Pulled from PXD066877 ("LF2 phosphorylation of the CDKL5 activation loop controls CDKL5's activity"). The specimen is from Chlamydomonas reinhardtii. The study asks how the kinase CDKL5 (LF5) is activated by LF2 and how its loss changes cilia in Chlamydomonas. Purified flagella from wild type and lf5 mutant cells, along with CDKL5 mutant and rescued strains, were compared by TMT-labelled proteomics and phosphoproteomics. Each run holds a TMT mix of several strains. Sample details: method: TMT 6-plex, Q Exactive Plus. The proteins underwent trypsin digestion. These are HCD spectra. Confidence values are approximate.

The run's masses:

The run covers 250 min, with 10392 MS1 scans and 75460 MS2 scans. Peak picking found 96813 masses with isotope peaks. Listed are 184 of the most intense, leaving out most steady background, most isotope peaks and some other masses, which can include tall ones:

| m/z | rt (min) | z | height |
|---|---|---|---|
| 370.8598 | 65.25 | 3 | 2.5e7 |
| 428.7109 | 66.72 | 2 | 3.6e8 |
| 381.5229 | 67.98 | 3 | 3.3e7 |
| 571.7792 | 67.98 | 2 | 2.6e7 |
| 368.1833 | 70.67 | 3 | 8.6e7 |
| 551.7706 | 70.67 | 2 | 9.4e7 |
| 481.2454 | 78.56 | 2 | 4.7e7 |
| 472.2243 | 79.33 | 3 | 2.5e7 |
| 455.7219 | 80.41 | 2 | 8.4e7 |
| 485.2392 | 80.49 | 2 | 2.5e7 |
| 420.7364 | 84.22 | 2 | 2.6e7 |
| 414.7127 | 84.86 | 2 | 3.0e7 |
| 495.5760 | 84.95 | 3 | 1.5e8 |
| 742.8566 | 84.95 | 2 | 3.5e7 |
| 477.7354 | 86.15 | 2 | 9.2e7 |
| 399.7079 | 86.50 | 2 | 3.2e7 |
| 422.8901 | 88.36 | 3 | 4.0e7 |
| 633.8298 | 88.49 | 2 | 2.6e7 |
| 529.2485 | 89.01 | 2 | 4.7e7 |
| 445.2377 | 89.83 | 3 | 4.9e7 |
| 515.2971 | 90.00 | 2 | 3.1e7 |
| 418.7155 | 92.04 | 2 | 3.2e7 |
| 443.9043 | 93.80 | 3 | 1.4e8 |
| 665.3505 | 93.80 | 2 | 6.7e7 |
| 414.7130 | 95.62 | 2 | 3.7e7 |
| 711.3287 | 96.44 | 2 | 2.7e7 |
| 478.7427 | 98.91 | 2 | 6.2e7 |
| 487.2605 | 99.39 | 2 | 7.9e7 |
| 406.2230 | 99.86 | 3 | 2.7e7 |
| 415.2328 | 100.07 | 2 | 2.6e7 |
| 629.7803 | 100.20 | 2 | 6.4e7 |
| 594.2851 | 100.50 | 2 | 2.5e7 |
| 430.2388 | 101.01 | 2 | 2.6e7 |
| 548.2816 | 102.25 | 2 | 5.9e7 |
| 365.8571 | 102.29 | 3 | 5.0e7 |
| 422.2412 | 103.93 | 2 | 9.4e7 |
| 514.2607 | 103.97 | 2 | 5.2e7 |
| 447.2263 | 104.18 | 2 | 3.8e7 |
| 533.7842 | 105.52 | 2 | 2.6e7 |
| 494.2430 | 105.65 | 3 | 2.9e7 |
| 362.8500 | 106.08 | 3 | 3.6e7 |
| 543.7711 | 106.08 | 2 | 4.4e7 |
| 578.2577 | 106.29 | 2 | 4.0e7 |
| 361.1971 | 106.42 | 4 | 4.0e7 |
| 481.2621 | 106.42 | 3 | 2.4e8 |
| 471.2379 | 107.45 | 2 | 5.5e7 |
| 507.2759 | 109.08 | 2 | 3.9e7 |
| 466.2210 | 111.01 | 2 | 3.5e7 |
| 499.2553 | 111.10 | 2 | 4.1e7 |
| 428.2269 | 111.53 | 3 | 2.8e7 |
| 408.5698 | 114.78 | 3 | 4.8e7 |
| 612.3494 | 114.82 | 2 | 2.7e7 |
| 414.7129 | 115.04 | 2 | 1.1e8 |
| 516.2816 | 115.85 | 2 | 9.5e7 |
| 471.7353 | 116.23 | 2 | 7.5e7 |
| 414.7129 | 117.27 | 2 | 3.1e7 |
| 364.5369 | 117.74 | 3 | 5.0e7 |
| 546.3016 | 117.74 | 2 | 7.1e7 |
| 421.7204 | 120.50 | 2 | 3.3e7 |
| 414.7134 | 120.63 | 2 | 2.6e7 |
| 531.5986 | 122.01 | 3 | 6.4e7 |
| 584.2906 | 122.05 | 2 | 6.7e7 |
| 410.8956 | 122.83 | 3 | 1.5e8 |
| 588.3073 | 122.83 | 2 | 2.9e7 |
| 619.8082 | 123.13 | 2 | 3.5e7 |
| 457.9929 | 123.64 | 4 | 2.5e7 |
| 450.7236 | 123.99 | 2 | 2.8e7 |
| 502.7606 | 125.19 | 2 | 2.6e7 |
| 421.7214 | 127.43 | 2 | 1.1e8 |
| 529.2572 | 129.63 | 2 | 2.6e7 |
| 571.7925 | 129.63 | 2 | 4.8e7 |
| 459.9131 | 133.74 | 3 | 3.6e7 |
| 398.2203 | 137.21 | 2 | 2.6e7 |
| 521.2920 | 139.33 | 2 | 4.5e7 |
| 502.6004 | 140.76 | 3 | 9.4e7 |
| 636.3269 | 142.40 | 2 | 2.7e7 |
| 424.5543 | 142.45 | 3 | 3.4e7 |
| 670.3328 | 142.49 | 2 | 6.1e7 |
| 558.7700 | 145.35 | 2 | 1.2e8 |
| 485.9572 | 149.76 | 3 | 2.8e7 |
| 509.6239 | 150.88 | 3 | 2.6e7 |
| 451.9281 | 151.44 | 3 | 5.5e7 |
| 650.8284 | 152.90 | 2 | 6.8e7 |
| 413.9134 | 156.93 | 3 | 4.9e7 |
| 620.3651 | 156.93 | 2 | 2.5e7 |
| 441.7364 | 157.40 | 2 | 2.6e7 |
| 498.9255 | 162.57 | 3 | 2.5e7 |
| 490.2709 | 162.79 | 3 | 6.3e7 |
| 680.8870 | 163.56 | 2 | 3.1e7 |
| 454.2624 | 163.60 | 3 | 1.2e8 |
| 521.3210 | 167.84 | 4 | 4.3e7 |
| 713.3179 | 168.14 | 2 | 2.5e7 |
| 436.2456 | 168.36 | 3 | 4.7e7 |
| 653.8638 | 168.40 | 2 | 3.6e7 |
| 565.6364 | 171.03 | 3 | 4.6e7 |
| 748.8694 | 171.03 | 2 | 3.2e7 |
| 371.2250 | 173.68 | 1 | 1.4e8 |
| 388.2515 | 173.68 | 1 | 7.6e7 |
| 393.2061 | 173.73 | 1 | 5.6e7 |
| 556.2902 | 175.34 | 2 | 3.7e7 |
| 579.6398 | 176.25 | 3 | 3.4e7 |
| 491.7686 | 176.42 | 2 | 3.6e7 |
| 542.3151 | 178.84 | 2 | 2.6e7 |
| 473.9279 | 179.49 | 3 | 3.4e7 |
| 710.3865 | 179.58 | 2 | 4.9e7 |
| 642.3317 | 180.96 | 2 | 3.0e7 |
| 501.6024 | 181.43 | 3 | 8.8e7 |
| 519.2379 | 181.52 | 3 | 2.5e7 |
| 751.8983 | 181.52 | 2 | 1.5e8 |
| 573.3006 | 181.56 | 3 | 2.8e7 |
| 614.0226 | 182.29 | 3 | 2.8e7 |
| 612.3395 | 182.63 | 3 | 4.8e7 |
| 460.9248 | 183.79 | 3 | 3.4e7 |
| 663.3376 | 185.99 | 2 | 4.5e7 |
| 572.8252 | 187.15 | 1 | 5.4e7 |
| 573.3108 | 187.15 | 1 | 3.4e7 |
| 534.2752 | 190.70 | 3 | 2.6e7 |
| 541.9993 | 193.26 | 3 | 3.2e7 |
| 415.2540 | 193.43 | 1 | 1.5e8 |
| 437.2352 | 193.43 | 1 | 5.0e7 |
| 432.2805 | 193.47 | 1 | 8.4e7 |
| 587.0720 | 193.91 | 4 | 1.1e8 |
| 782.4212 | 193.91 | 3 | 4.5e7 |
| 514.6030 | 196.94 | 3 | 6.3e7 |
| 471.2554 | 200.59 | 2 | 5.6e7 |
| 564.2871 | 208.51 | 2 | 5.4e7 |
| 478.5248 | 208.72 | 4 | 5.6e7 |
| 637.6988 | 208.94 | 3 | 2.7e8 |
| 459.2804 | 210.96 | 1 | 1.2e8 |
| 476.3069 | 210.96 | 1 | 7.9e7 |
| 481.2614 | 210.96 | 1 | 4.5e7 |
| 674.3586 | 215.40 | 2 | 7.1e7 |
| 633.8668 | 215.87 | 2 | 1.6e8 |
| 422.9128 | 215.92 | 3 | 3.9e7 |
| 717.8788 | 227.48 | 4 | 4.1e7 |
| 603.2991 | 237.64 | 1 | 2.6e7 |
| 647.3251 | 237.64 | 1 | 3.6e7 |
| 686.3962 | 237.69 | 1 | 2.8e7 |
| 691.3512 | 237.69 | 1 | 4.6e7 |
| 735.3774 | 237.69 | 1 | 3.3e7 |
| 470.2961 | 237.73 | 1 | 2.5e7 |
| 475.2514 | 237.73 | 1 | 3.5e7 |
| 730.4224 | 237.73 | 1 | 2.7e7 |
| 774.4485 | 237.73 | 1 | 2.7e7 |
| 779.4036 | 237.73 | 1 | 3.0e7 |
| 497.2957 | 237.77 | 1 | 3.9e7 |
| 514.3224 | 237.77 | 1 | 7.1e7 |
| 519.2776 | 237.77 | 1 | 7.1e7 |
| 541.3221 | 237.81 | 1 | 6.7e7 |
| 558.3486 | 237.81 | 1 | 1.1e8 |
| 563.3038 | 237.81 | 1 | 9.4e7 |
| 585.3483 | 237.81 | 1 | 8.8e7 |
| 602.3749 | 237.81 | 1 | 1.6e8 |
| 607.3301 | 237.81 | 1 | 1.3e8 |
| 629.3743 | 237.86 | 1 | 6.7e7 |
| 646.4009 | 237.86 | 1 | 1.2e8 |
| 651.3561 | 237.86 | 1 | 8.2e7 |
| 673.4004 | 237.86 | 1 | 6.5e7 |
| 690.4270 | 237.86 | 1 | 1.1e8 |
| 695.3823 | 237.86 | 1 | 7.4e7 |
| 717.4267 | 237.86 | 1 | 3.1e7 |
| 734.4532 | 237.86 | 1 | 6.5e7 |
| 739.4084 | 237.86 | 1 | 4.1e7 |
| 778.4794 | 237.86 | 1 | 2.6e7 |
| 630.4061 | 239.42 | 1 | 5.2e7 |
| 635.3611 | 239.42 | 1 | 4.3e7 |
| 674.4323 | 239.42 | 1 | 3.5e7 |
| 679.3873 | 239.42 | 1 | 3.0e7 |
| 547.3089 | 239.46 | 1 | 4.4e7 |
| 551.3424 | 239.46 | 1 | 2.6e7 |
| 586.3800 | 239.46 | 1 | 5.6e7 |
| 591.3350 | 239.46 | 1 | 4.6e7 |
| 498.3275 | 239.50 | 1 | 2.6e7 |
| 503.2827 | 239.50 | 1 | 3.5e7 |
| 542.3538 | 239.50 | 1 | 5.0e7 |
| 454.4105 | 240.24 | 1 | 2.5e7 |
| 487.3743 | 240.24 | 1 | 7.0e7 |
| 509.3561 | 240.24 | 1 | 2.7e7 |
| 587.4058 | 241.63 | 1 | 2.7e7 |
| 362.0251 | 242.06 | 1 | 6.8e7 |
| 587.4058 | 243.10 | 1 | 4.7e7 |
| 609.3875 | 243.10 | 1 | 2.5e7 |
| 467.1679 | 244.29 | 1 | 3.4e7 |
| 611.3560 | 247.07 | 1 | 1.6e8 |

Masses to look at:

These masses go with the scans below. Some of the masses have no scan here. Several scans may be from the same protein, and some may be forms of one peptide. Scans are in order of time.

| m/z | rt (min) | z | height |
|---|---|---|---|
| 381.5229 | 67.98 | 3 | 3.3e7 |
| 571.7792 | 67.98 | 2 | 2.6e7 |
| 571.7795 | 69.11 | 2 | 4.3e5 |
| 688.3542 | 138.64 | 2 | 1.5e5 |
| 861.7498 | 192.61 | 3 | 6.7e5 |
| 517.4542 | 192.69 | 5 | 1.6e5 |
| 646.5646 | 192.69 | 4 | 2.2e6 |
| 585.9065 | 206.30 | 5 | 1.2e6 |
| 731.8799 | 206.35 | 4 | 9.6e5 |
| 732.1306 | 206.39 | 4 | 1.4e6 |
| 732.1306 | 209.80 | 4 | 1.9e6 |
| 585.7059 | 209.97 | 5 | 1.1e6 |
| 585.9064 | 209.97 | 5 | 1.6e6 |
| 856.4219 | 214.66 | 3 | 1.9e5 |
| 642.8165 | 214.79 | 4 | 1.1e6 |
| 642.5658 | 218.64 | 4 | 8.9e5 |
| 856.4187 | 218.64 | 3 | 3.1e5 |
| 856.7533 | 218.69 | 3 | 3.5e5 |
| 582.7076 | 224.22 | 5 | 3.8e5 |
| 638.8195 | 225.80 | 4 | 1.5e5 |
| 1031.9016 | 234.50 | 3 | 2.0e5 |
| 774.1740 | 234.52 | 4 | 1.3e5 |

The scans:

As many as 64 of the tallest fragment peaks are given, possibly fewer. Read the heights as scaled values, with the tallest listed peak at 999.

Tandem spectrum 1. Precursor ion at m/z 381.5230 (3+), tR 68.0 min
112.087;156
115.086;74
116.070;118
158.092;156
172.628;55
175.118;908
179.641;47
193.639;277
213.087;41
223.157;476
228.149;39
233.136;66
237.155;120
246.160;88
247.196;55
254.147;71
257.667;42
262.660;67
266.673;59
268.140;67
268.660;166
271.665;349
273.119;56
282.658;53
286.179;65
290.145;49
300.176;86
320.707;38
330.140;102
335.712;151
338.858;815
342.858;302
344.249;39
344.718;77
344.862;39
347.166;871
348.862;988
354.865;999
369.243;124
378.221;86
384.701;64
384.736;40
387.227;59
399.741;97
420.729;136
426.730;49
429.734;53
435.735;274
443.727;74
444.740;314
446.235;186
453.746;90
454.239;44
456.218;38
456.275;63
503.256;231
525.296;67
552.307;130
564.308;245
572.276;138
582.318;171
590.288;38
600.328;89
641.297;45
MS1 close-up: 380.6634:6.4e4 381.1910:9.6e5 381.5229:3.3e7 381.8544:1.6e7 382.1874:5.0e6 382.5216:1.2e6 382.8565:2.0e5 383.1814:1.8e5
Candidate: (+229.16)-RSS(+79.97)GVGDR (80%) or (+229.16)-RS(+79.97)SGVGDR (20%)
Same sequence; the site is what is uncertain.
Source protein: Dynein alpha chain, flagellar outer arm (ODA11, Q39610)
Marked peaks for the first candidate: precursor-H3PO4^3 = 348.86, y1 = 175.12, y3 = 347.17, b3-H3PO4^2 = 271.67, b1^2 = 193.64, b7-H3PO4^2 = 435.74, y5 = 503.26, y4 = 446.24, imm(R-NH3) = 112.09, y1-NH3 = 158.09, y6-H3PO4 = 572.28, b2^2 = 237.16, y3-NH3 = 330.14, b4-H3PO4^2 = 300.18, b6-H3PO4^2 = 378.22, b2-NH3 = 456.28, y2-NH3 = 273.12, y2 = 290.15, b2-H2O^2 = 228.15

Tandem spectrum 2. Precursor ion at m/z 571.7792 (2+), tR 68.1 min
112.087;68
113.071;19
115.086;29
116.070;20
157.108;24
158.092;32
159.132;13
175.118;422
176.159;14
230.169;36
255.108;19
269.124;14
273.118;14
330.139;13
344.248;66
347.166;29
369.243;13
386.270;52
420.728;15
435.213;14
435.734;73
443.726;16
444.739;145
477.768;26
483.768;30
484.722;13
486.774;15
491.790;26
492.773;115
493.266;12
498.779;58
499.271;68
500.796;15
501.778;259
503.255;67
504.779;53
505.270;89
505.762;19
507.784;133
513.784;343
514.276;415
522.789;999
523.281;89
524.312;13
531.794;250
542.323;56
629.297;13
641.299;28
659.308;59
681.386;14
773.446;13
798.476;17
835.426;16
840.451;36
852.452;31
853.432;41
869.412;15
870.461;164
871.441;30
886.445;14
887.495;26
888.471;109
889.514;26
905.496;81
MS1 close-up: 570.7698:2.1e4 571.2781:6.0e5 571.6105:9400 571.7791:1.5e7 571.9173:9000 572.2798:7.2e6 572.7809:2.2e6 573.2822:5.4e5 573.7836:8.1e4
Candidate: (+229.16)-RSS(+79.97)GVGDR (65%) or (+229.16)-RS(+79.97)SGVGDR (30%)
Same sequence; the site is what is uncertain.
Source protein: Dynein alpha chain, flagellar outer arm (ODA11, Q39610)
Marked peaks for the first candidate: precursor-H3PO4^2 = 522.79, y1 = 175.12, b7-H3PO4 = 870.46, b7-H3PO4^2 = 435.73, imm(R-NH3) = 112.09, y5 = 503.26, y7-H3PO4 = 659.31, b3-H3PO4 = 542.32, b1 = 386.27, whole tag = 230.17, y1-NH3 = 158.09, y3 = 347.17, y1-H2O = 157.11, y2-NH3 = 273.12, y3-NH3 = 330.14, b7^2 = 484.72

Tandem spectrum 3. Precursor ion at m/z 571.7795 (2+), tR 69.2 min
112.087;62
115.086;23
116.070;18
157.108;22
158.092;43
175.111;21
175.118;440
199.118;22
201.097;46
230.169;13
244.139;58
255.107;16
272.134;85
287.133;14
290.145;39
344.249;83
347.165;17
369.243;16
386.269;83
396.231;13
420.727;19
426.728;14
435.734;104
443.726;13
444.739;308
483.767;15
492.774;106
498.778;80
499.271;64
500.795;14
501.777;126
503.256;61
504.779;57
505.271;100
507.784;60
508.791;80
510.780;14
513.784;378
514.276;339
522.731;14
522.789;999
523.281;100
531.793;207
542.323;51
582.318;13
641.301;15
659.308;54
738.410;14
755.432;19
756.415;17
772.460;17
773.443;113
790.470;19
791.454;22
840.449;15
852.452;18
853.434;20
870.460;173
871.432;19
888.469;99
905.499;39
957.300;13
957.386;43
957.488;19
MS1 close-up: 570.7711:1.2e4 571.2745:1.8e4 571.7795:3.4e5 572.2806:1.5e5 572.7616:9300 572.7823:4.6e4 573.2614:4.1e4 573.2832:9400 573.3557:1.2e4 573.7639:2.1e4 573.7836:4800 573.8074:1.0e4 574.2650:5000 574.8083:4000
Candidate: (+229.16)-RSS(+79.97)GVGDR (70%) or (+229.16)-RS(+79.97)SGVGDR (30%)
Same sequence; the site is what is uncertain.
Source protein: Dynein alpha chain, flagellar outer arm (ODA11, Q39610)
Marked peaks for the first candidate: precursor-H3PO4^2 = 522.79, y1 = 175.12, b7-H3PO4 = 870.46, b7-H3PO4^2 = 435.73, y2-H2O = 272.13, b1 = 386.27, imm(R-NH3) = 112.09, y5 = 503.26, y7-H3PO4 = 659.31, b3-H3PO4 = 542.32, y1-NH3 = 158.09, y2 = 290.15, y1-H2O = 157.11, b6-H3PO4 = 755.43, y3 = 347.17, whole tag = 230.17

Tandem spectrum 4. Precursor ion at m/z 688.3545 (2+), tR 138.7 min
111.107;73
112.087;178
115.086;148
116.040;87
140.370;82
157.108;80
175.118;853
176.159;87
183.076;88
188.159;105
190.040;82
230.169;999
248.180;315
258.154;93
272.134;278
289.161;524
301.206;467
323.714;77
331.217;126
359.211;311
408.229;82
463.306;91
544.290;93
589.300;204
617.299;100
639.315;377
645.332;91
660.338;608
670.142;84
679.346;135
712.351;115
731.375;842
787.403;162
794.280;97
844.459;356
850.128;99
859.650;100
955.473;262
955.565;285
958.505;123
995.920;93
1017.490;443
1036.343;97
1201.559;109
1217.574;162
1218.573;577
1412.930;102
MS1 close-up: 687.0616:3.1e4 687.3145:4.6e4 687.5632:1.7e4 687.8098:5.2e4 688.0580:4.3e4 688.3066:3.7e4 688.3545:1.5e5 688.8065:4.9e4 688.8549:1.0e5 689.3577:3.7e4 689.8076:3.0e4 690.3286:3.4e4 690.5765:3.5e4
Candidate: (+229.16)-ETEAAINENR (99%)
Source protein: Dynein alpha chain, flagellar outer arm (ODA11, Q39610)
Marked peaks: whole tag = 230.17, y1 = 175.12, b5 = 731.38, b4 = 660.34, y2 = 289.16, y9 = 1017.49, b6 = 844.46, b1 = 359.21, y2-NH3 = 272.13, b3 = 589.30, imm(R-NH3) = 112.09, y7 = 787.40, precursor-H2O^2 = 679.35, a1 = 331.22, b7 = 958.51, y5 = 645.33, y1-H2O = 157.11

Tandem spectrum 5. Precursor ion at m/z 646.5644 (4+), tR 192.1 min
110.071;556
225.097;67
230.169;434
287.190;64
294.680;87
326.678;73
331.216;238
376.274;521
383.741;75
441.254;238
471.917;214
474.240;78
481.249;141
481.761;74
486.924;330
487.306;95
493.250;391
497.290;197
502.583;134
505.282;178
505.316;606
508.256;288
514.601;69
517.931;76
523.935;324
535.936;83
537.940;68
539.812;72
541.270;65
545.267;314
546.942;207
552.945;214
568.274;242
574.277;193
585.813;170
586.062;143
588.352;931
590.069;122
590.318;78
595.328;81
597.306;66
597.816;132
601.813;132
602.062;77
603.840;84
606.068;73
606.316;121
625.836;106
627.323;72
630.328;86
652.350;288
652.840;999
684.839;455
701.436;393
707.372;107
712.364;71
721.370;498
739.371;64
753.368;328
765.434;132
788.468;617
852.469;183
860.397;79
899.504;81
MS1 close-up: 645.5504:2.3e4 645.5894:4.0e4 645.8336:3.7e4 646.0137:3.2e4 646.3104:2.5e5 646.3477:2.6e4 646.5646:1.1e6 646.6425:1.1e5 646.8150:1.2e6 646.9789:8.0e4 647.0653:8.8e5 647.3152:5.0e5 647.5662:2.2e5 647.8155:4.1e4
Candidate: (+229.16)-TPS(+79.97)LRDQPM(+15.99)DHQSLM(+15.99)EK(+229.16) (90%) or (+229.16)-T(+79.97)PSLRDQPM(+15.99)DHQSLM(+15.99)EK(+229.16) (5%)
Same sequence; the site is what is uncertain.
Source protein: Dynein alpha chain, flagellar outer arm (ODA11, Q39610)
Marked peaks for the first candidate: y3-CH4SO = 588.35, y5-CH4SO = 788.47, y2 = 505.32, imm(H) = 110.07, y1 = 376.27, b10-H3PO4^2 = 684.84, whole tag = 230.17, y4-CH4SO = 701.44, b11-H3PO4^2 = 753.37, b7-H2O^2 = 545.27, y3 = 652.35, b6-H3PO4^2 = 441.25, b1 = 331.22, b3-H3PO4 = 497.29, y5 = 852.47, b7-H3PO4^2 = 505.28, y4 = 765.43, y2-H2O = 487.31, y3-CH4SO^2 = 294.68, y12^2 = 860.40, b5-H3PO4^2 = 383.74, y6-H2O^2 = 481.76, y3^2 = 326.68, b9-H3PO4^2 = 627.32

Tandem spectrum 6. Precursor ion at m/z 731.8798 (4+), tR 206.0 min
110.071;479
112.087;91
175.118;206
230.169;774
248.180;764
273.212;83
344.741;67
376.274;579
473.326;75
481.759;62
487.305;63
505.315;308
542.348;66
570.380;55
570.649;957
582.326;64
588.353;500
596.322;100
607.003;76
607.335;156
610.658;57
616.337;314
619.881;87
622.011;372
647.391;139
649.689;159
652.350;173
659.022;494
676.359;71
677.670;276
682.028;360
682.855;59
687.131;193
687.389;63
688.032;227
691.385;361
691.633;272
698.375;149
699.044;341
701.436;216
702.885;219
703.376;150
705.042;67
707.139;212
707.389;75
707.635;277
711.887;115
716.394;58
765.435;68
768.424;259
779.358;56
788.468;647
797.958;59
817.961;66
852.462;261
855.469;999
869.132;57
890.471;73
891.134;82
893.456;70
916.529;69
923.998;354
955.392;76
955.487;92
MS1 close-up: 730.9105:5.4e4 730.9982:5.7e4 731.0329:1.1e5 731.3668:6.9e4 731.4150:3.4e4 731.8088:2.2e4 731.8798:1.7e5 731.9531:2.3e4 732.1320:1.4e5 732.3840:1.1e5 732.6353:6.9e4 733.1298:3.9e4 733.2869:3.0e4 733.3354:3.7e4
Compared with scan 5, the neutral mass is about 341.26 Da heavier. Recurring here: that scan's y1, y2, y3, y4 and y5.
Candidate: (+229.16)-K(+229.16)TPS(+79.97)LRDQPMDHQSLM(+15.99)EK(+229.16) (70%) or (+229.16)-K(+229.16)T(+79.97)PSLRDQPMDHQSLM(+15.99)EK(+229.16) (30%)
Same sequence; the site is what is uncertain.
Source protein: Dynein alpha chain, flagellar outer arm (ODA11, Q39610)
Marked peaks for the first candidate: b11-H3PO4^2 = 855.47, whole tag = 230.17, y5-CH4SO = 788.47, y1 = 376.27, y3-CH4SO = 588.35, imm(H) = 110.07, b12-H3PO4^2 = 924.00, y2 = 505.32, y5 = 852.46, y4-CH4SO = 701.44, y3 = 652.35, imm(R-NH3) = 112.09, b7-H3PO4^2 = 619.88, precursor-H3PO4^4 = 707.39, y6-CH4SO = 916.53, y4 = 765.44, b2^2 = 344.74, y2-H2O = 487.31, y6-H2O^2 = 481.76, b10-H3PO4^2 = 797.96

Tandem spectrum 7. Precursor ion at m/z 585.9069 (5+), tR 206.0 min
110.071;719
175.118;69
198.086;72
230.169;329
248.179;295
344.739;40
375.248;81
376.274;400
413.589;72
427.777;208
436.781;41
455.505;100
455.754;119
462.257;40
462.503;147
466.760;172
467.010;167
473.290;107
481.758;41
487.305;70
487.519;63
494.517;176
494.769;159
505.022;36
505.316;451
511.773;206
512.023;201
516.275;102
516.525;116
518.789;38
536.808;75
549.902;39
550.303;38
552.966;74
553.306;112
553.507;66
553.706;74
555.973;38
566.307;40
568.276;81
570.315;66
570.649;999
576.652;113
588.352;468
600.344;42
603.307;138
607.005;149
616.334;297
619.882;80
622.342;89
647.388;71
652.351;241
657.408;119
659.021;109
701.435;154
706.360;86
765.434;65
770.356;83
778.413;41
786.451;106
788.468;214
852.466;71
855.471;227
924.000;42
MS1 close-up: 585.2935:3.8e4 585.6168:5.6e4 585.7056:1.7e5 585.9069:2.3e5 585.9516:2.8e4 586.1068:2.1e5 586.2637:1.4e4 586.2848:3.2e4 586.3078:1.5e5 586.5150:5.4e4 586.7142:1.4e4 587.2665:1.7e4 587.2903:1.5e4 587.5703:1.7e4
Candidate: (+229.16)-K(+229.16)TPS(+79.97)LRDQPMDHQSLM(+15.99)EK(+229.16) picked at isotope +1 (85%) or (+229.16)-K(+229.16)T(+79.97)PSLRDQPMDHQSLM(+15.99)EK(+229.16) picked at isotope +1 (15%)
Same sequence; the site is what is uncertain.
Source protein: Dynein alpha chain, flagellar outer arm (ODA11, Q39610)
Marked peaks for the first candidate: imm(H) = 110.07, y3-CH4SO = 588.35, y2 = 505.32, y1 = 376.27, whole tag = 230.17, y3 = 652.35, b11-H3PO4^2 = 855.47, y5-CH4SO = 788.47, b4-H3PO4^2 = 427.78, y4-CH4SO = 701.44, b11^3 = 603.31, b7-H3PO4^2 = 619.88, y5 = 852.47, y2-H2O = 487.31, y4 = 765.43, b12-H3PO4^2 = 924.00, y6-H2O^2 = 481.76, b2^2 = 344.74

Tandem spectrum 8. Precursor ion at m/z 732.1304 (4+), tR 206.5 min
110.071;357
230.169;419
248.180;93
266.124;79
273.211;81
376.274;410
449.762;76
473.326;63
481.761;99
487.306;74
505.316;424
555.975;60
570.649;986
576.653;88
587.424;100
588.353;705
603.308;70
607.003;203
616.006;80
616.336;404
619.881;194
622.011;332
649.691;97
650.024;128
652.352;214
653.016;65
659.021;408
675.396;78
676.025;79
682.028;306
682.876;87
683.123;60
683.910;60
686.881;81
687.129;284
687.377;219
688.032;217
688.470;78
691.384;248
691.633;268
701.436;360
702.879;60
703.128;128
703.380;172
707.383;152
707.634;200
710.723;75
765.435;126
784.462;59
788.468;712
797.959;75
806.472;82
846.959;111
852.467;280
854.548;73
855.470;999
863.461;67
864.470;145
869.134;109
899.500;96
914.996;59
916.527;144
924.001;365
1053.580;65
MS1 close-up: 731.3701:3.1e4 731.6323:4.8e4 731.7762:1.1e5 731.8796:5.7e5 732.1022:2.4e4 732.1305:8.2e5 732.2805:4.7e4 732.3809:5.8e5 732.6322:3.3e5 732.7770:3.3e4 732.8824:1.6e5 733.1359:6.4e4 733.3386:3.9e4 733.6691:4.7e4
Candidate: (+229.16)-K(+229.16)TPS(+79.97)LRDQPMDHQSLM(+15.99)EK(+229.16) picked at isotope +1 (90%) or (+229.16)-K(+229.16)T(+79.97)PSLRDQPMDHQSLM(+15.99)EK(+229.16) picked at isotope +1 (5%)
Same sequence; the site is what is uncertain.
Source protein: Dynein alpha chain, flagellar outer arm (ODA11, Q39610)
Marked peaks for the first candidate: b11-H3PO4^2 = 855.47, y5-CH4SO = 788.47, y3-CH4SO = 588.35, y2 = 505.32, whole tag = 230.17, y1 = 376.27, b12-H3PO4^2 = 924.00, y4-CH4SO = 701.44, imm(H) = 110.07, y5 = 852.47, y3 = 652.35, precursor-H3PO4^4+i = 707.63, b7-H3PO4^2 = 619.88, precursor-H3PO4^4 = 707.38, y6-CH4SO = 916.53, y4 = 765.44, b1 = 587.42, y6-H2O^2 = 481.76, b2 = 688.47, b10-H3PO4^2 = 797.96, y2-H2O = 487.31, b4-H3PO4 = 854.55, b11^3 = 603.31, y7-CH4SO = 1053.58, b8-H3PO4^2 = 683.91

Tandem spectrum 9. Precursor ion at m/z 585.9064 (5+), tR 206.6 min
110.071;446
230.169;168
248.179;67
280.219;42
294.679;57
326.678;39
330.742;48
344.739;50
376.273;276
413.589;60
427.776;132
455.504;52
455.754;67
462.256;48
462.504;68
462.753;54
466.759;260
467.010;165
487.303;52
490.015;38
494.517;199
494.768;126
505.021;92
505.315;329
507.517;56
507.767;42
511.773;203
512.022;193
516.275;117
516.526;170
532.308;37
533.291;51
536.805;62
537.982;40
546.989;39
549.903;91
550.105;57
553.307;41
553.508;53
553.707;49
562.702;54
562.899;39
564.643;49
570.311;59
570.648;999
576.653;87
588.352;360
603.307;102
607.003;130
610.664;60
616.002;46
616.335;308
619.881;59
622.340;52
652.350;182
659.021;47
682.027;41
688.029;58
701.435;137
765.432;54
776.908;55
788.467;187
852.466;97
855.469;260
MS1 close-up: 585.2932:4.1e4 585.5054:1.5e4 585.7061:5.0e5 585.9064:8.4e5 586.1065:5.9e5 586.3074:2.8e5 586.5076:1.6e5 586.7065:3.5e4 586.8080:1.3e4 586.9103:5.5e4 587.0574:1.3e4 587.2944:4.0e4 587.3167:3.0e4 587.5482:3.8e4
Candidate: (+229.16)-K(+229.16)TPS(+79.97)LRDQPMDHQSLM(+15.99)EK(+229.16) picked at isotope +1 (80%) or (+229.16)-K(+229.16)T(+79.97)PSLRDQPMDHQSLM(+15.99)EK(+229.16) picked at isotope +1 (15%)
Same sequence; the site is what is uncertain.
Source protein: Dynein alpha chain, flagellar outer arm (ODA11, Q39610)
Marked peaks for the first candidate: imm(H) = 110.07, y3-CH4SO = 588.35, y2 = 505.32, y1 = 376.27, b11-H3PO4^2 = 855.47, y5-CH4SO = 788.47, y3 = 652.35, whole tag = 230.17, y4-CH4SO = 701.44, b4-H3PO4^2 = 427.78, b11^3 = 603.31, y5 = 852.47, b7-H3PO4^2 = 619.88, y3-CH4SO^2 = 294.68, y4 = 765.43, y2-H2O = 487.30, b2^2 = 344.74, y3^2 = 326.68

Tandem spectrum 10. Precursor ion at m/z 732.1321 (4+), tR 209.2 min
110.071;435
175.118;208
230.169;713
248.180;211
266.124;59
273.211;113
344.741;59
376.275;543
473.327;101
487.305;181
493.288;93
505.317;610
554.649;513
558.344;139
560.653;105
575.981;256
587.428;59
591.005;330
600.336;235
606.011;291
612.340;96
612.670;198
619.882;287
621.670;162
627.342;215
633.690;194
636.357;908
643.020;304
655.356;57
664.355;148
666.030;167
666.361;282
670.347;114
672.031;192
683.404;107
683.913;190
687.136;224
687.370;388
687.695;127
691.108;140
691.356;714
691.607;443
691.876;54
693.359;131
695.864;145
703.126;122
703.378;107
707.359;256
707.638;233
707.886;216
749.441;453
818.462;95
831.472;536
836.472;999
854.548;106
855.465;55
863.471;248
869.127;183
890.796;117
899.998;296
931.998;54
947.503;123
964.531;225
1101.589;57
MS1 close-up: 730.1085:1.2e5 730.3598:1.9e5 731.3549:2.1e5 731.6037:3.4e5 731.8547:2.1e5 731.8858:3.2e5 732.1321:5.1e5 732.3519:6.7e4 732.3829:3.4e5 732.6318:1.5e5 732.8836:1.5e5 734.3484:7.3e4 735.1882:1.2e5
Candidate: (+229.16)-K(+229.16)TPS(+79.97)LRDQPM(+15.99)DHQSLMEK(+229.16) picked at isotope +1 (85%) or (+229.16)-K(+229.16)T(+79.97)PSLRDQPM(+15.99)DHQSLMEK(+229.16) picked at isotope +1 (15%)
Same sequence; the site is what is uncertain.
Source protein: Dynein alpha chain, flagellar outer arm (ODA11, Q39610)
Marked peaks for the first candidate: y5 = 836.47, y3 = 636.36, whole tag = 230.17, y2 = 505.32, y1 = 376.28, y4 = 749.44, imm(H) = 110.07, b7-H3PO4^2 = 619.88, b11-H3PO4^2 = 863.47, y6 = 964.53, b8-H3PO4^2 = 683.91, y2-H2O = 487.31, y6-NH3 = 947.50, b4-H3PO4 = 854.55, y5-H2O = 818.46, b1 = 587.43, b2^2 = 344.74, y7 = 1101.59, b12-H3PO4^2 = 932.00

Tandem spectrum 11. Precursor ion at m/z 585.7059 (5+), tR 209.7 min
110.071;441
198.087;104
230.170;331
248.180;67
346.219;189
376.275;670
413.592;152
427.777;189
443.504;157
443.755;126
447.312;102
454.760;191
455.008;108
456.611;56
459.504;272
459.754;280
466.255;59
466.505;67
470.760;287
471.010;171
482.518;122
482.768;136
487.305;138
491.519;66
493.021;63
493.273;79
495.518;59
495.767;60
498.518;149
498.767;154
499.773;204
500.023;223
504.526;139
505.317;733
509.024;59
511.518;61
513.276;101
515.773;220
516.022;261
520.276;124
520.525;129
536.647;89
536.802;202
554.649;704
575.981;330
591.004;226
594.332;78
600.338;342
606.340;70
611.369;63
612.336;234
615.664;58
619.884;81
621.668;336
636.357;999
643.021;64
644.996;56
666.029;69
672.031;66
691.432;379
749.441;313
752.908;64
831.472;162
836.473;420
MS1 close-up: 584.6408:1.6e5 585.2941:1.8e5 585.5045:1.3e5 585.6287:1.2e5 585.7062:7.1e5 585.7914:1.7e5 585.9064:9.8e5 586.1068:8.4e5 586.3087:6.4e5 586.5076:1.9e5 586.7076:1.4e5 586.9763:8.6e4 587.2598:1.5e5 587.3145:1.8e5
Candidate: (+229.16)-K(+229.16)TPS(+79.97)LRDQPM(+15.99)DHQSLMEK(+229.16) (55%) or (+229.16)-K(+229.16)T(+79.97)PSLRDQPM(+15.99)DHQSLMEK(+229.16) (45%)
Same sequence; the site is what is uncertain.
Source protein: Dynein alpha chain, flagellar outer arm (ODA11, Q39610)
Marked peaks for the first candidate: y3 = 636.36, y2 = 505.32, y1 = 376.28, imm(H) = 110.07, y5 = 836.47, whole tag = 230.17, y4 = 749.44, b4-H3PO4^2 = 427.78, y2-H2O = 487.31, y6^2 = 482.77, int. LRDQ = 513.28, b7-H3PO4^2 = 619.88

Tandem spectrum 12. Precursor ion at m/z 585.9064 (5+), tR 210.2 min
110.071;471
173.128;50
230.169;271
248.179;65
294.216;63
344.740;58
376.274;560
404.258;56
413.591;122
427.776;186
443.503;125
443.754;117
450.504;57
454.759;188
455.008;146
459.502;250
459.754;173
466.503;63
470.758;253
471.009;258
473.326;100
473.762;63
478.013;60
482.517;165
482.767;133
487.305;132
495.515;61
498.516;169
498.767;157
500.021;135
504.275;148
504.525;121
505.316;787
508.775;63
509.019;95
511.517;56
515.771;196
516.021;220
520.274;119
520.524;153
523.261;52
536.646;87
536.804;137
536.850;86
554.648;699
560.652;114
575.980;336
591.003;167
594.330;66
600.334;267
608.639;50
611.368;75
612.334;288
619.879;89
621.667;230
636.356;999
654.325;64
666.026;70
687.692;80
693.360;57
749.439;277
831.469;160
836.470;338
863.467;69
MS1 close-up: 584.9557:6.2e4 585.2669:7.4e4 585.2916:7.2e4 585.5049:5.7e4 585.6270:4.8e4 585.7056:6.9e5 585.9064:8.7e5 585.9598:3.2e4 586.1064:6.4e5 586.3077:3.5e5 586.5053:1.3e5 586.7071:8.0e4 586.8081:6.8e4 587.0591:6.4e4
Candidate: (+229.16)-K(+229.16)TPS(+79.97)LRDQPM(+15.99)DHQSLMEK(+229.16) picked at isotope +1 (85%) or (+229.16)-K(+229.16)T(+79.97)PSLRDQPM(+15.99)DHQSLMEK(+229.16) picked at isotope +1 (10%)
Same sequence; the site is what is uncertain.
Source protein: Dynein alpha chain, flagellar outer arm (ODA11, Q39610)
Marked peaks for the first candidate: y3 = 636.36, y2 = 505.32, y1 = 376.27, imm(H) = 110.07, y5 = 836.47, y4 = 749.44, whole tag = 230.17, b4-H3PO4^2 = 427.78, y6^2 = 482.77, y2-H2O = 487.31, b7-H3PO4^2 = 619.88, b11-H3PO4^2 = 863.47, b12^3 = 654.33, y6-H2O^2 = 473.76, b1^2 = 294.22, b2^2 = 344.74, b11^3 = 608.64

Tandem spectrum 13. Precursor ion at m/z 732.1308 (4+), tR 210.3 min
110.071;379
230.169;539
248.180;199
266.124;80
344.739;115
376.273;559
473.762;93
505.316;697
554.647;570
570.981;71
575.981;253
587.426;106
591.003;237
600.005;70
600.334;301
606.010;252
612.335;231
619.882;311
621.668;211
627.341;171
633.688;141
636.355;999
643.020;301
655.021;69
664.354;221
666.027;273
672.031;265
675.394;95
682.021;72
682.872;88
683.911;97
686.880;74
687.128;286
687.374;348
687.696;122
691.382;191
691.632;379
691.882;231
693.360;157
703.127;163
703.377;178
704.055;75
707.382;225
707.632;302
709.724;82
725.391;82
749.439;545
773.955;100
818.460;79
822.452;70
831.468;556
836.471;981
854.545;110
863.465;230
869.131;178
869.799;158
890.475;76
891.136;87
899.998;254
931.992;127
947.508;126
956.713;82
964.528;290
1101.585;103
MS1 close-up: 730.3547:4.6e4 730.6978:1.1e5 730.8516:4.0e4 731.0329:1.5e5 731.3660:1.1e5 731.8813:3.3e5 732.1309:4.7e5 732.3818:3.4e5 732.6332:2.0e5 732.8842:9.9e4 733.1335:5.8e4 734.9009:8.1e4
Candidate: (+229.16)-K(+229.16)TPS(+79.97)LRDQPM(+15.99)DHQSLMEK(+229.16) picked at isotope +1 (85%) or (+229.16)-K(+229.16)T(+79.97)PSLRDQPM(+15.99)DHQSLMEK(+229.16) picked at isotope +1 (10%)
Same sequence; the site is what is uncertain.
Source protein: Dynein alpha chain, flagellar outer arm (ODA11, Q39610)
Marked peaks for the first candidate: y3 = 636.36, y5 = 836.47, y2 = 505.32, y1 = 376.27, y4 = 749.44, whole tag = 230.17, imm(H) = 110.07, b7-H3PO4^2 = 619.88, precursor-H3PO4^4+i = 707.63, y6 = 964.53, b11-H3PO4^2 = 863.47, precursor-H3PO4^4 = 707.38, b12-H3PO4^2 = 931.99, y6-NH3 = 947.51, b2^2 = 344.74, b4-H3PO4 = 854.55, b1 = 587.43, y7 = 1101.59, b8-H3PO4^2 = 683.91, y6-H2O^2 = 473.76, int. HQ = 266.12, y5-H2O = 818.46

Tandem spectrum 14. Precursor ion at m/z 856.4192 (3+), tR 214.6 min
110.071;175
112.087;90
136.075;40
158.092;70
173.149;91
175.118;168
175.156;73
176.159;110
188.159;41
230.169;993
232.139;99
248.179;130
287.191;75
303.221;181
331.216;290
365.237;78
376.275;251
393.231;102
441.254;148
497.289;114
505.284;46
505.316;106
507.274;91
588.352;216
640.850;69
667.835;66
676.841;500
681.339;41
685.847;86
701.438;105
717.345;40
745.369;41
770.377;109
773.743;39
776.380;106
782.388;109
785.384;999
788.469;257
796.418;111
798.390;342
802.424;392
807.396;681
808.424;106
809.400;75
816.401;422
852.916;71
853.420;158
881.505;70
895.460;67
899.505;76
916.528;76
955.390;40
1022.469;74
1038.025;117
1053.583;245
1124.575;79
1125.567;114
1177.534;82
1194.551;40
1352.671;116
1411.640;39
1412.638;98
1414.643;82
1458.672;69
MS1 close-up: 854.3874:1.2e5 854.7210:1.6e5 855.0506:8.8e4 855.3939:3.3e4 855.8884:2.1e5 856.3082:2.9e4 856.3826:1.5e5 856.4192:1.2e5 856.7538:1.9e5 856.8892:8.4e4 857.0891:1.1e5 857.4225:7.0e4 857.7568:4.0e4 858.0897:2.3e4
Relative to scan 5, this peptide measures about 15.99 Da lighter. Shared peaks include scan 5's b1, y1 and y2.
Candidate: (+229.16)-TPS(+79.97)LRDQPMDHQSLM(+15.99)EK(+229.16) (98%)
Source protein: Dynein alpha chain, flagellar outer arm (ODA11, Q39610)
Marked peaks: whole tag = 230.17, b10-H3PO4^2 = 676.84, b1 = 331.22, y5-CH4SO = 788.47, y1 = 376.28, y7-CH4SO = 1053.58, y3-CH4SO = 588.35, a1 = 303.22, imm(H) = 110.07, b6-H3PO4^2 = 441.25, b10-H3PO4 = 1352.67, b3-H3PO4 = 497.29, y2 = 505.32, y4-CH4SO = 701.44, imm(R-NH3) = 112.09, y6-CH4SO = 916.53, b12-H3PO4^2 = 809.40, b13-H3PO4^2 = 852.92, b6-H3PO4 = 881.51, b7-H3PO4^2 = 505.28, b11-H3PO4^2 = 745.37

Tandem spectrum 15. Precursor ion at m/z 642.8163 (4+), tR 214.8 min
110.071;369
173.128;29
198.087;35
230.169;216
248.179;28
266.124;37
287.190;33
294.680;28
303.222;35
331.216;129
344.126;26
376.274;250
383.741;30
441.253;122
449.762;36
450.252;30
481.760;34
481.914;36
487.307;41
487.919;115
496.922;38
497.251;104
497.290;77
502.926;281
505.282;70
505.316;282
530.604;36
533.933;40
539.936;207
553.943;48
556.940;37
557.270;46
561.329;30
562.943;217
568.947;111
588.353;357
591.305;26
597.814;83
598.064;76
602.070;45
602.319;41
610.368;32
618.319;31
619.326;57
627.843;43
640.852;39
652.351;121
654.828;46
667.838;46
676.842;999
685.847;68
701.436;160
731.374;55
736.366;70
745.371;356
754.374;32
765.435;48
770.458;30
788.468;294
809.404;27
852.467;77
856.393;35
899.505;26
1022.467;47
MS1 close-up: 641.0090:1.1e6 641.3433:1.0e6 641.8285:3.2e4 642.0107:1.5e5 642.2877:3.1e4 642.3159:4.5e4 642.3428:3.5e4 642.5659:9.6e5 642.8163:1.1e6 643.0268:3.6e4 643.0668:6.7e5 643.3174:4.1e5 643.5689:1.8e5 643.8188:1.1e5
Candidate: (+229.16)-TPS(+79.97)LRDQPMDHQSLM(+15.99)EK(+229.16) picked at isotope +1 (90%) or (+229.16)-T(+79.97)PSLRDQPMDHQSLM(+15.99)EK(+229.16) picked at isotope +1 (5%)
Same sequence; the site is what is uncertain.
Source protein: Dynein alpha chain, flagellar outer arm (ODA11, Q39610)
Marked peaks for the first candidate: b10-H3PO4^2 = 676.84, imm(H) = 110.07, y3-CH4SO = 588.35, b11-H3PO4^2 = 745.37, y5-CH4SO = 788.47, y2 = 505.32, y1 = 376.27, whole tag = 230.17, y4-CH4SO = 701.44, b1 = 331.22, b6-H3PO4^2 = 441.25, y3 = 652.35, y5 = 852.47, b3-H3PO4 = 497.29, b7-H3PO4^2 = 505.28, b9-H3PO4^2 = 619.33, y4 = 765.44, y2-H2O = 487.31, int. HQ = 266.12, a1 = 303.22, y6-H2O^2 = 481.76, b4-H3PO4 = 610.37, b5-H3PO4^2 = 383.74, b12-H3PO4^2 = 809.40, int. PMD = 344.13

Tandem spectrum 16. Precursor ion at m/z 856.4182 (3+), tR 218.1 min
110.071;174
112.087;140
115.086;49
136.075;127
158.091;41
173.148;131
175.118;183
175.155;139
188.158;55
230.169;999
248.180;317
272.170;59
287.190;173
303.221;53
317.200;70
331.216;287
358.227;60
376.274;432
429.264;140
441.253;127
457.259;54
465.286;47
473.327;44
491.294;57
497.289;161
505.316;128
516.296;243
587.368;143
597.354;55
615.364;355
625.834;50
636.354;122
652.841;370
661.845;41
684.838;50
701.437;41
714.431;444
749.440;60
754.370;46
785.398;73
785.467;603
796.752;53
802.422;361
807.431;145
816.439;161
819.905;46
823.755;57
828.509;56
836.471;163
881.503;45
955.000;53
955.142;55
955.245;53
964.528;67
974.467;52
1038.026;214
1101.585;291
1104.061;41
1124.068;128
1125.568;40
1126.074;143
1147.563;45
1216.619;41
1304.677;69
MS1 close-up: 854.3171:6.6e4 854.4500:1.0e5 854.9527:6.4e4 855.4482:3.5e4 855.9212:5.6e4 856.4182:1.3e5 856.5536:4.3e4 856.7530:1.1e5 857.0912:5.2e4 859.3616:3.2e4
The same precursor as scan 14, but 4 min later. A modification may sit on another residue here, which would move the fragments between the two sites. Recurring here: that scan's b1, y1 and y2.
Candidate: (+229.16)-TPS(+79.97)LRDQPM(+15.99)DHQSLMEK(+229.16) (95%)
Source protein: Dynein alpha chain, flagellar outer arm (ODA11, Q39610)
Marked peaks: whole tag = 230.17, y1 = 376.27, y7 = 1101.59, b1 = 331.22, imm(H) = 110.07, y5 = 836.47, b3-H3PO4 = 497.29, imm(R-NH3) = 112.09, y2 = 505.32, b6-H3PO4^2 = 441.25, y3 = 636.35, y6 = 964.53, y4 = 749.44, precursor-H3PO4^3 = 823.76, a1 = 303.22, b10-H3PO4^2 = 684.84, b6-H3PO4 = 881.50, y8 = 1216.62

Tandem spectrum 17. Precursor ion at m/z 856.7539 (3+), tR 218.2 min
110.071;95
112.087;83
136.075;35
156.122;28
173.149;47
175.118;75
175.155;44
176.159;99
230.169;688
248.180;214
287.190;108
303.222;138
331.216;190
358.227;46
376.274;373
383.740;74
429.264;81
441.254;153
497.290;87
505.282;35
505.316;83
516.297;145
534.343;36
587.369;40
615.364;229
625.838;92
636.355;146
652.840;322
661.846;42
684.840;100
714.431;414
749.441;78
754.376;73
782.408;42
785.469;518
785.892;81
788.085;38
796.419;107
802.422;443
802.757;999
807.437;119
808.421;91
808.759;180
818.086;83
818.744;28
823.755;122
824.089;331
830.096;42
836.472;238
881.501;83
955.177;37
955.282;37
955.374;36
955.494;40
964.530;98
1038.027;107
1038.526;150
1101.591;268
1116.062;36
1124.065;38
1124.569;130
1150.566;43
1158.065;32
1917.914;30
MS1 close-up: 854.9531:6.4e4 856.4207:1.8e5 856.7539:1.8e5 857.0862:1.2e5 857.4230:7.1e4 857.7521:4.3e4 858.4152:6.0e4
Candidate: (+229.16)-TPS(+79.97)LRDQPM(+15.99)DHQSLMEK(+229.16) picked at isotope +1 (95%)
Source protein: Dynein alpha chain, flagellar outer arm (ODA11, Q39610)
Marked peaks: whole tag = 230.17, y1 = 376.27, precursor-H3PO4^3+i = 824.09, y7 = 1101.59, y5 = 836.47, b1 = 331.22, b6-H3PO4^2 = 441.25, y3 = 636.36, a1 = 303.22, precursor-H3PO4^3 = 823.76, b10-H3PO4^2 = 684.84, y6 = 964.53, imm(H) = 110.07, b3-H3PO4 = 497.29, imm(R-NH3) = 112.09, y2 = 505.32, b6-H3PO4 = 881.50, y4 = 749.44, b5-H3PO4^2 = 383.74, b7-H3PO4^2 = 505.28

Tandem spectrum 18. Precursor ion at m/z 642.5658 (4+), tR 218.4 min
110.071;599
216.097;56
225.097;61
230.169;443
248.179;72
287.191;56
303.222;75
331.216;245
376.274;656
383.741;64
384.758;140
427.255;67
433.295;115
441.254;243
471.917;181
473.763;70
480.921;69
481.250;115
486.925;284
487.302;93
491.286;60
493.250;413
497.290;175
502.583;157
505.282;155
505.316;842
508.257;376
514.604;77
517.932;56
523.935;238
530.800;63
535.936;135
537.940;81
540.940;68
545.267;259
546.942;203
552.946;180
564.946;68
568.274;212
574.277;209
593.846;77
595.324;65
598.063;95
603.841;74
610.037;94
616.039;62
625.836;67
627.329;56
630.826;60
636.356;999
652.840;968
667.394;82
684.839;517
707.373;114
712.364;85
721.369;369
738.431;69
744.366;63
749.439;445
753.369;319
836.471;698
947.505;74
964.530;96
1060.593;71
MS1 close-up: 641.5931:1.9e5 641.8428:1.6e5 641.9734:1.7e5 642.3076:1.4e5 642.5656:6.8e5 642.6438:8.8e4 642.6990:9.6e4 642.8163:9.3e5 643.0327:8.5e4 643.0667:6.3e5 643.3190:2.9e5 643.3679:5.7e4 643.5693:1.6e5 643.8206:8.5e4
The same neutral mass as scan 16, in a different charge state and at about the same time. Recurring here: that scan's b1, y1, y2, y3, y4, y5 and y6.
Candidate: (+229.16)-TPS(+79.97)LRDQPM(+15.99)DHQSLMEK(+229.16) (95%) or (+229.16)-T(+79.97)PSLRDQPM(+15.99)DHQSLMEK(+229.16) (5%)
Same sequence; the site is what is uncertain.
Source protein: Dynein alpha chain, flagellar outer arm (ODA11, Q39610)
Marked peaks for the first candidate: y3 = 636.36, y2 = 505.32, y5 = 836.47, y1 = 376.27, imm(H) = 110.07, b10-H3PO4^2 = 684.84, y4 = 749.44, whole tag = 230.17, b11-H3PO4^2 = 753.37, b7-H2O^2 = 545.27, b1 = 331.22, b6-H3PO4^2 = 441.25, b3-H3PO4 = 497.29, b7-H3PO4^2 = 505.28, y6 = 964.53, y2-H2O = 487.30, a1 = 303.22, y6-NH3 = 947.51, y6-H2O^2 = 473.76, b5-H3PO4^2 = 383.74, b9-H3PO4^2 = 627.33, int. QS = 216.10

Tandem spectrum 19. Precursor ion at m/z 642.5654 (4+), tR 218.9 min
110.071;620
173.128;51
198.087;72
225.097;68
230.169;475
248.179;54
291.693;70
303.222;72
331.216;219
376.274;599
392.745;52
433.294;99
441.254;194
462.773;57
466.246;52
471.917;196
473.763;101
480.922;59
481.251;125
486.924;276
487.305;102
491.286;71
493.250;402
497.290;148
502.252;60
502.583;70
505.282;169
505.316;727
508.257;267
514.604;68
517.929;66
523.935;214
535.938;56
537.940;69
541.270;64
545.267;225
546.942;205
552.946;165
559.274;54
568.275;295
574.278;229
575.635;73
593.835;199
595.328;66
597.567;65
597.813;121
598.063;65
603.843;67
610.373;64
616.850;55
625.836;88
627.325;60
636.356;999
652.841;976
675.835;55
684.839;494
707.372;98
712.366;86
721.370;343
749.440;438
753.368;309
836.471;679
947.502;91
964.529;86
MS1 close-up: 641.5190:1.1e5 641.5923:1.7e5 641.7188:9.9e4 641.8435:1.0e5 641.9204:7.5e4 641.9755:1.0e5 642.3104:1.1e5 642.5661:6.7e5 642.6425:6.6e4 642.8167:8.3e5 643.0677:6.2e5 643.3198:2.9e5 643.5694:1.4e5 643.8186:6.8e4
The same neutral mass as scan 16, at another charge. The peaks in common include that scan's b1, y1, y2, y3, y4, y5 and y6.
Candidate: (+229.16)-TPS(+79.97)LRDQPM(+15.99)DHQSLMEK(+229.16) (90%) or (+229.16)-T(+79.97)PSLRDQPM(+15.99)DHQSLMEK(+229.16) (5%)
Same sequence; the site is what is uncertain.
Source protein: Dynein alpha chain, flagellar outer arm (ODA11, Q39610)
Marked peaks for the first candidate: y3 = 636.36, y2 = 505.32, y5 = 836.47, imm(H) = 110.07, y1 = 376.27, b10-H3PO4^2 = 684.84, whole tag = 230.17, y4 = 749.44, b11-H3PO4^2 = 753.37, b7-H2O^2 = 545.27, b1 = 331.22, b6-H3PO4^2 = 441.25, b7-H3PO4^2 = 505.28, b3-H3PO4 = 497.29, y2-H2O = 487.31, y6-H2O^2 = 473.76, y6-NH3 = 947.50, y6 = 964.53, a1 = 303.22, b4-H3PO4 = 610.37, b9-H3PO4^2 = 627.33

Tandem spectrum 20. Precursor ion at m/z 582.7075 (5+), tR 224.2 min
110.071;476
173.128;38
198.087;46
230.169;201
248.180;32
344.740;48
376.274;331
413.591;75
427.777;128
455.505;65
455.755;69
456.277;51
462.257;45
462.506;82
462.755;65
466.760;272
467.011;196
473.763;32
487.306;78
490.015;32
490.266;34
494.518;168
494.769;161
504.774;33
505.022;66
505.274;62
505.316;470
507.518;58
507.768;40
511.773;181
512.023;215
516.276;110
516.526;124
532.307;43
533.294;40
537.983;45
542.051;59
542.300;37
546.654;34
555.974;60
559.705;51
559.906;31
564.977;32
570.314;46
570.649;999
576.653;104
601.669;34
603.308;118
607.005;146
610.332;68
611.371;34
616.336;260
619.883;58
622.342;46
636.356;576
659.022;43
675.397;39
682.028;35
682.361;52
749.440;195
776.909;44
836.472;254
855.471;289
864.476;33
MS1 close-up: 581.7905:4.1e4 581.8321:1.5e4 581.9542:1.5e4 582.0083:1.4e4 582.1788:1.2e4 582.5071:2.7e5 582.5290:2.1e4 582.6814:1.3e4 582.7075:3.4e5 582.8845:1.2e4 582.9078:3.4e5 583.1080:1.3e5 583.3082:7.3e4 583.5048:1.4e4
Candidate: (+229.16)-K(+229.16)TPS(+79.97)LRDQPMDHQSLMEK(+229.16) picked at isotope +1 (80%) or (+229.16)-K(+229.16)T(+79.97)PSLRDQPMDHQSLMEK(+229.16) picked at isotope +1 (15%)
Same sequence; the site is what is uncertain.
Source protein: Dynein alpha chain, flagellar outer arm (ODA11, Q39610)
Marked peaks for the first candidate: y3 = 636.36, imm(H) = 110.07, y2 = 505.32, y1 = 376.27, b11-H3PO4^2 = 855.47, y5 = 836.47, whole tag = 230.17, y4 = 749.44, b4-H3PO4^2 = 427.78, b11^3 = 603.31, y2-H2O = 487.31, b7-H3PO4^2 = 619.88, b2^2 = 344.74, y6-H2O^2 = 473.76

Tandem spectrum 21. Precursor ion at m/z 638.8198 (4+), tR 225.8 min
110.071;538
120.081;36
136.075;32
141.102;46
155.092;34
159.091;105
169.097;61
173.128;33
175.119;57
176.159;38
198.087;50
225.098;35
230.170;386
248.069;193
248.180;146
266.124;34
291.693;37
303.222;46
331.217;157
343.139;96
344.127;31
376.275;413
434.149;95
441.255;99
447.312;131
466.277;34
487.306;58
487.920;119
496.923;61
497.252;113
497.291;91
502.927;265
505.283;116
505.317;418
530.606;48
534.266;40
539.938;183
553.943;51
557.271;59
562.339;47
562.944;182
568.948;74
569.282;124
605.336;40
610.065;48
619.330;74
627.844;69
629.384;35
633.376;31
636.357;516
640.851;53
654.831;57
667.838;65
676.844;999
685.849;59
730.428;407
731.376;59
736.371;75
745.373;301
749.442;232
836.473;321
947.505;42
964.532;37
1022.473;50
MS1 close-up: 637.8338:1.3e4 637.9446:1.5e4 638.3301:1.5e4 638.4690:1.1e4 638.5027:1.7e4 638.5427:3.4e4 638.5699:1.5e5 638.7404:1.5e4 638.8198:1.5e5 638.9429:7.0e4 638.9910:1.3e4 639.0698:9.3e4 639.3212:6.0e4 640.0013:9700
Candidate: (+229.16)-TPS(+79.97)LRDQPMDHQSLMEK(+229.16) picked at isotope +1 (95%) or (+229.16)-T(+79.97)PSLRDQPMDHQSLMEK(+229.16) picked at isotope +1 (5%)
Same sequence; the site is what is uncertain.
Source protein: Dynein alpha chain, flagellar outer arm (ODA11, Q39610)
Marked peaks for the first candidate: b10-H3PO4^2 = 676.84, imm(H) = 110.07, y3 = 636.36, y2 = 505.32, y1 = 376.28, whole tag = 230.17, y5 = 836.47, b11-H3PO4^2 = 745.37, y4 = 749.44, b1 = 331.22, b7-H3PO4^2 = 505.28, b6-H3PO4^2 = 441.26, b3-H3PO4 = 497.29, y3-NH3 = 619.33, y2-H2O = 487.31, a1 = 303.22, y6-NH3 = 947.51, y6 = 964.53, int. HQ = 266.12, int. PMD = 344.13

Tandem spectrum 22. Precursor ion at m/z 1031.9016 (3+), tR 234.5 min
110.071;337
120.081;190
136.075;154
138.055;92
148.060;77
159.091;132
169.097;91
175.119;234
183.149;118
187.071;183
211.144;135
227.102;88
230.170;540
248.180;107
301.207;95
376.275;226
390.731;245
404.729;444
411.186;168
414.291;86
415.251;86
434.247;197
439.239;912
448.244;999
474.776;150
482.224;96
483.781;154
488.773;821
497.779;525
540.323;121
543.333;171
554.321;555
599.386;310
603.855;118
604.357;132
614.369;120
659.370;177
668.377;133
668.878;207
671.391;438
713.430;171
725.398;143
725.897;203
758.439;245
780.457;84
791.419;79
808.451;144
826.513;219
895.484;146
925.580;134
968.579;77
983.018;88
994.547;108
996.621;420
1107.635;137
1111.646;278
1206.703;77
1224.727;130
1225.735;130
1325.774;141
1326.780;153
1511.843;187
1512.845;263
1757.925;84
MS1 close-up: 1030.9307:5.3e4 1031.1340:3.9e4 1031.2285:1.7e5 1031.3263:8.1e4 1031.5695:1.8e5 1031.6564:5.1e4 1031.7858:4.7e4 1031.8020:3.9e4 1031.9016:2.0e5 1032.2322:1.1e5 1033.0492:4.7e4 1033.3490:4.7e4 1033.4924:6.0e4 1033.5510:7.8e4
Candidate: (+229.16)-AIEAGHSVLVENMGETIDAVLNPIITR picked at isotope +2 (95%)
Source protein: Dynein alpha chain, flagellar outer arm (ODA11, Q39610)
Marked peaks: b7^2 = 448.24, b7-H2O^2 = 439.24, b8-H2O^2 = 488.77, b9^2 = 554.32, whole tag = 230.17, b8^2 = 497.78, b6^2 = 404.73, b5 = 671.39, y9 = 996.62, imm(H) = 110.07, y5 = 599.39, y10 = 1111.65, y14+i = 1512.85, y1 = 175.12, y7 = 826.51, b11^2+i = 668.88, b12^2+i = 725.90, y14 = 1511.84, int. GE = 187.07, b11-H2O^2 = 659.37, b3 = 543.33, y6 = 713.43, y12+i = 1326.78, b7 = 895.48, b6 = 808.45, b12^2 = 725.40, y12 = 1325.77, b9 = 1107.64, int. PI = 211.14, y8 = 925.58, b11^2 = 668.38, y11-NH3^2 = 604.36, y11+i = 1225.74, y11 = 1224.73, b4 = 614.37, b10^2 = 603.86, int. PI-CO = 183.15, b8 = 994.55, b1 = 301.21, b2 = 414.29, a6 = 780.46, b10 = 1206.70

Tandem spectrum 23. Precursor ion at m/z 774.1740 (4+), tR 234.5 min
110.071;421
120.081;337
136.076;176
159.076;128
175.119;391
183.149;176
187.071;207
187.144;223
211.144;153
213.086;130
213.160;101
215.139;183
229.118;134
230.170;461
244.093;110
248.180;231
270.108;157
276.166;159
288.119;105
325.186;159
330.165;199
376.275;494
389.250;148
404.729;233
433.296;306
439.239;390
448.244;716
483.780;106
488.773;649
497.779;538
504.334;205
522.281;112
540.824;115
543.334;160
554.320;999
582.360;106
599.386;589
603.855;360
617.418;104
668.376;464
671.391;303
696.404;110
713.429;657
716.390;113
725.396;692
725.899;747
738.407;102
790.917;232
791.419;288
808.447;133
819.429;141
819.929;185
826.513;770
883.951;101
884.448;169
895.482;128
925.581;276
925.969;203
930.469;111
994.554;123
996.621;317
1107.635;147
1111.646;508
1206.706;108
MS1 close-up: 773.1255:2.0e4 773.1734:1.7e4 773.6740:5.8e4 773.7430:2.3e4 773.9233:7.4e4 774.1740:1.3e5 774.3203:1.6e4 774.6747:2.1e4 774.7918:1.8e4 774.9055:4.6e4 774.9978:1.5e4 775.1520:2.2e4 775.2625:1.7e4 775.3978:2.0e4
Candidate: (+229.16)-AIEAGHSVLVENMGETIDAVLNPIITR picked at isotope +2 (99%)
Source protein: Dynein alpha chain, flagellar outer arm (ODA11, Q39610)
Marked peaks: b9^2 = 554.32, y7 = 826.51, b12^2+i = 725.90, b7^2 = 448.24, b12^2 = 725.40, y6 = 713.43, b8-H2O^2 = 488.77, y5 = 599.39, b8^2 = 497.78, y10 = 1111.65, b11^2 = 668.38, whole tag = 230.17, imm(H) = 110.07, y1 = 175.12, b7-H2O^2 = 439.24, b10^2 = 603.86, y9 = 996.62, b5 = 671.39, b13^2+i = 791.42, y8 = 925.58, b6^2 = 404.73, b13^2 = 790.92, int. TI-CO = 187.14, int. GE = 187.07, int. TID = 330.17, b14^2+i = 819.93, int. TI = 215.14, int. PI-CO = 183.15, b15^2+i = 884.45, b3 = 543.33, y2 = 276.17, int. LNP = 325.19, int. GET-H2O = 270.11, int. PI = 211.14, y3 = 389.25, b9 = 1107.64, b14^2 = 819.43, int. VE = 229.12, b6 = 808.45, b7 = 895.48, int. GE-CO = 159.08, b8 = 994.55, b12-H2O^2 = 716.39, y6-NH3 = 696.40, int. EN = 244.09, b10 = 1206.71, y5-NH3 = 582.36, int. GET = 288.12, int. VL = 213.16, b15^2 = 883.95

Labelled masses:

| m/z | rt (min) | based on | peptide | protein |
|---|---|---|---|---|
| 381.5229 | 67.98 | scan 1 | (+229.16)-RSS(+79.97)GVGDR (site uncertain) | ODA11 |
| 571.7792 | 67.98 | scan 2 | (+229.16)-RSS(+79.97)GVGDR (site uncertain) | ODA11 |
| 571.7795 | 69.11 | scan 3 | (+229.16)-RSS(+79.97)GVGDR (site uncertain) | ODA11 |
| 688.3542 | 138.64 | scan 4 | (+229.16)-ETEAAINENR | ODA11 |
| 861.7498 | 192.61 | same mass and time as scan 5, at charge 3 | (+229.16)-TPS(+79.97)LRDQPM(+15.99)DHQSLM(+15.99)EK(+229.16) (site uncertain) | ODA11 |
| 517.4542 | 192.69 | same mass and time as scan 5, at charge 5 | (+229.16)-TPS(+79.97)LRDQPM(+15.99)DHQSLM(+15.99)EK(+229.16) (site uncertain) | ODA11 |
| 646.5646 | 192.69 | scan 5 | (+229.16)-TPS(+79.97)LRDQPM(+15.99)DHQSLM(+15.99)EK(+229.16) (site uncertain) | ODA11 |
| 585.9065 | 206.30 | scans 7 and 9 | (+229.16)-K(+229.16)TPS(+79.97)LRDQPMDHQSLM(+15.99)EK(+229.16) picked at isotope +1 (site uncertain) | ODA11 |
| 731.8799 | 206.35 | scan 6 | (+229.16)-K(+229.16)TPS(+79.97)LRDQPMDHQSLM(+15.99)EK(+229.16) (site uncertain) | ODA11 |
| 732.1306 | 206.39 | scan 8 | (+229.16)-K(+229.16)TPS(+79.97)LRDQPMDHQSLM(+15.99)EK(+229.16) picked at isotope +1 (site uncertain) | ODA11 |
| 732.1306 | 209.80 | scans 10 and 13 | (+229.16)-K(+229.16)TPS(+79.97)LRDQPM(+15.99)DHQSLMEK(+229.16) picked at isotope +1 (site uncertain) | ODA11 |
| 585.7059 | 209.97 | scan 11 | (+229.16)-K(+229.16)TPS(+79.97)LRDQPM(+15.99)DHQSLMEK(+229.16) (site uncertain) | ODA11 |
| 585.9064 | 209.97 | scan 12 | (+229.16)-K(+229.16)TPS(+79.97)LRDQPM(+15.99)DHQSLMEK(+229.16) picked at isotope +1 (site uncertain) | ODA11 |
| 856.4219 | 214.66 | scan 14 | (+229.16)-TPS(+79.97)LRDQPMDHQSLM(+15.99)EK(+229.16) | ODA11 |
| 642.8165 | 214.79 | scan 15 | (+229.16)-TPS(+79.97)LRDQPMDHQSLM(+15.99)EK(+229.16) picked at isotope +1 (site uncertain) | ODA11 |
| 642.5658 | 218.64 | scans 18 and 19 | (+229.16)-TPS(+79.97)LRDQPM(+15.99)DHQSLMEK(+229.16) (site uncertain) | ODA11 |
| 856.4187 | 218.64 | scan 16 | (+229.16)-TPS(+79.97)LRDQPM(+15.99)DHQSLMEK(+229.16) | ODA11 |
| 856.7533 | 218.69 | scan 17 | (+229.16)-TPS(+79.97)LRDQPM(+15.99)DHQSLMEK(+229.16) picked at isotope +1 | ODA11 |
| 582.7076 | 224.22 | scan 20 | (+229.16)-K(+229.16)TPS(+79.97)LRDQPMDHQSLMEK(+229.16) picked at isotope +1 (site uncertain) | ODA11 |
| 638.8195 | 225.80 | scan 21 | (+229.16)-TPS(+79.97)LRDQPMDHQSLMEK(+229.16) picked at isotope +1 (site uncertain) | ODA11 |
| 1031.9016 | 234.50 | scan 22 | (+229.16)-AIEAGHSVLVENMGETIDAVLNPIITR picked at isotope +2 | ODA11 |
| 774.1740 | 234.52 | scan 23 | (+229.16)-AIEAGHSVLVENMGETIDAVLNPIITR picked at isotope +2 | ODA11 |

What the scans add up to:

- Scans 1, 2, 3, 4, 5, 6, 7, 8, 9, 10, 11, 12, 13, 14, 15, 16, 17, 18, 19, 20, 21, 22 and 23: 5 peptides of Dynein alpha chain, flagellar outer arm (ODA11, Q39610). These scans cover residues 3393-3419, 3557-3566, 3623-3640 and 3643-3650 of its 4499 residues.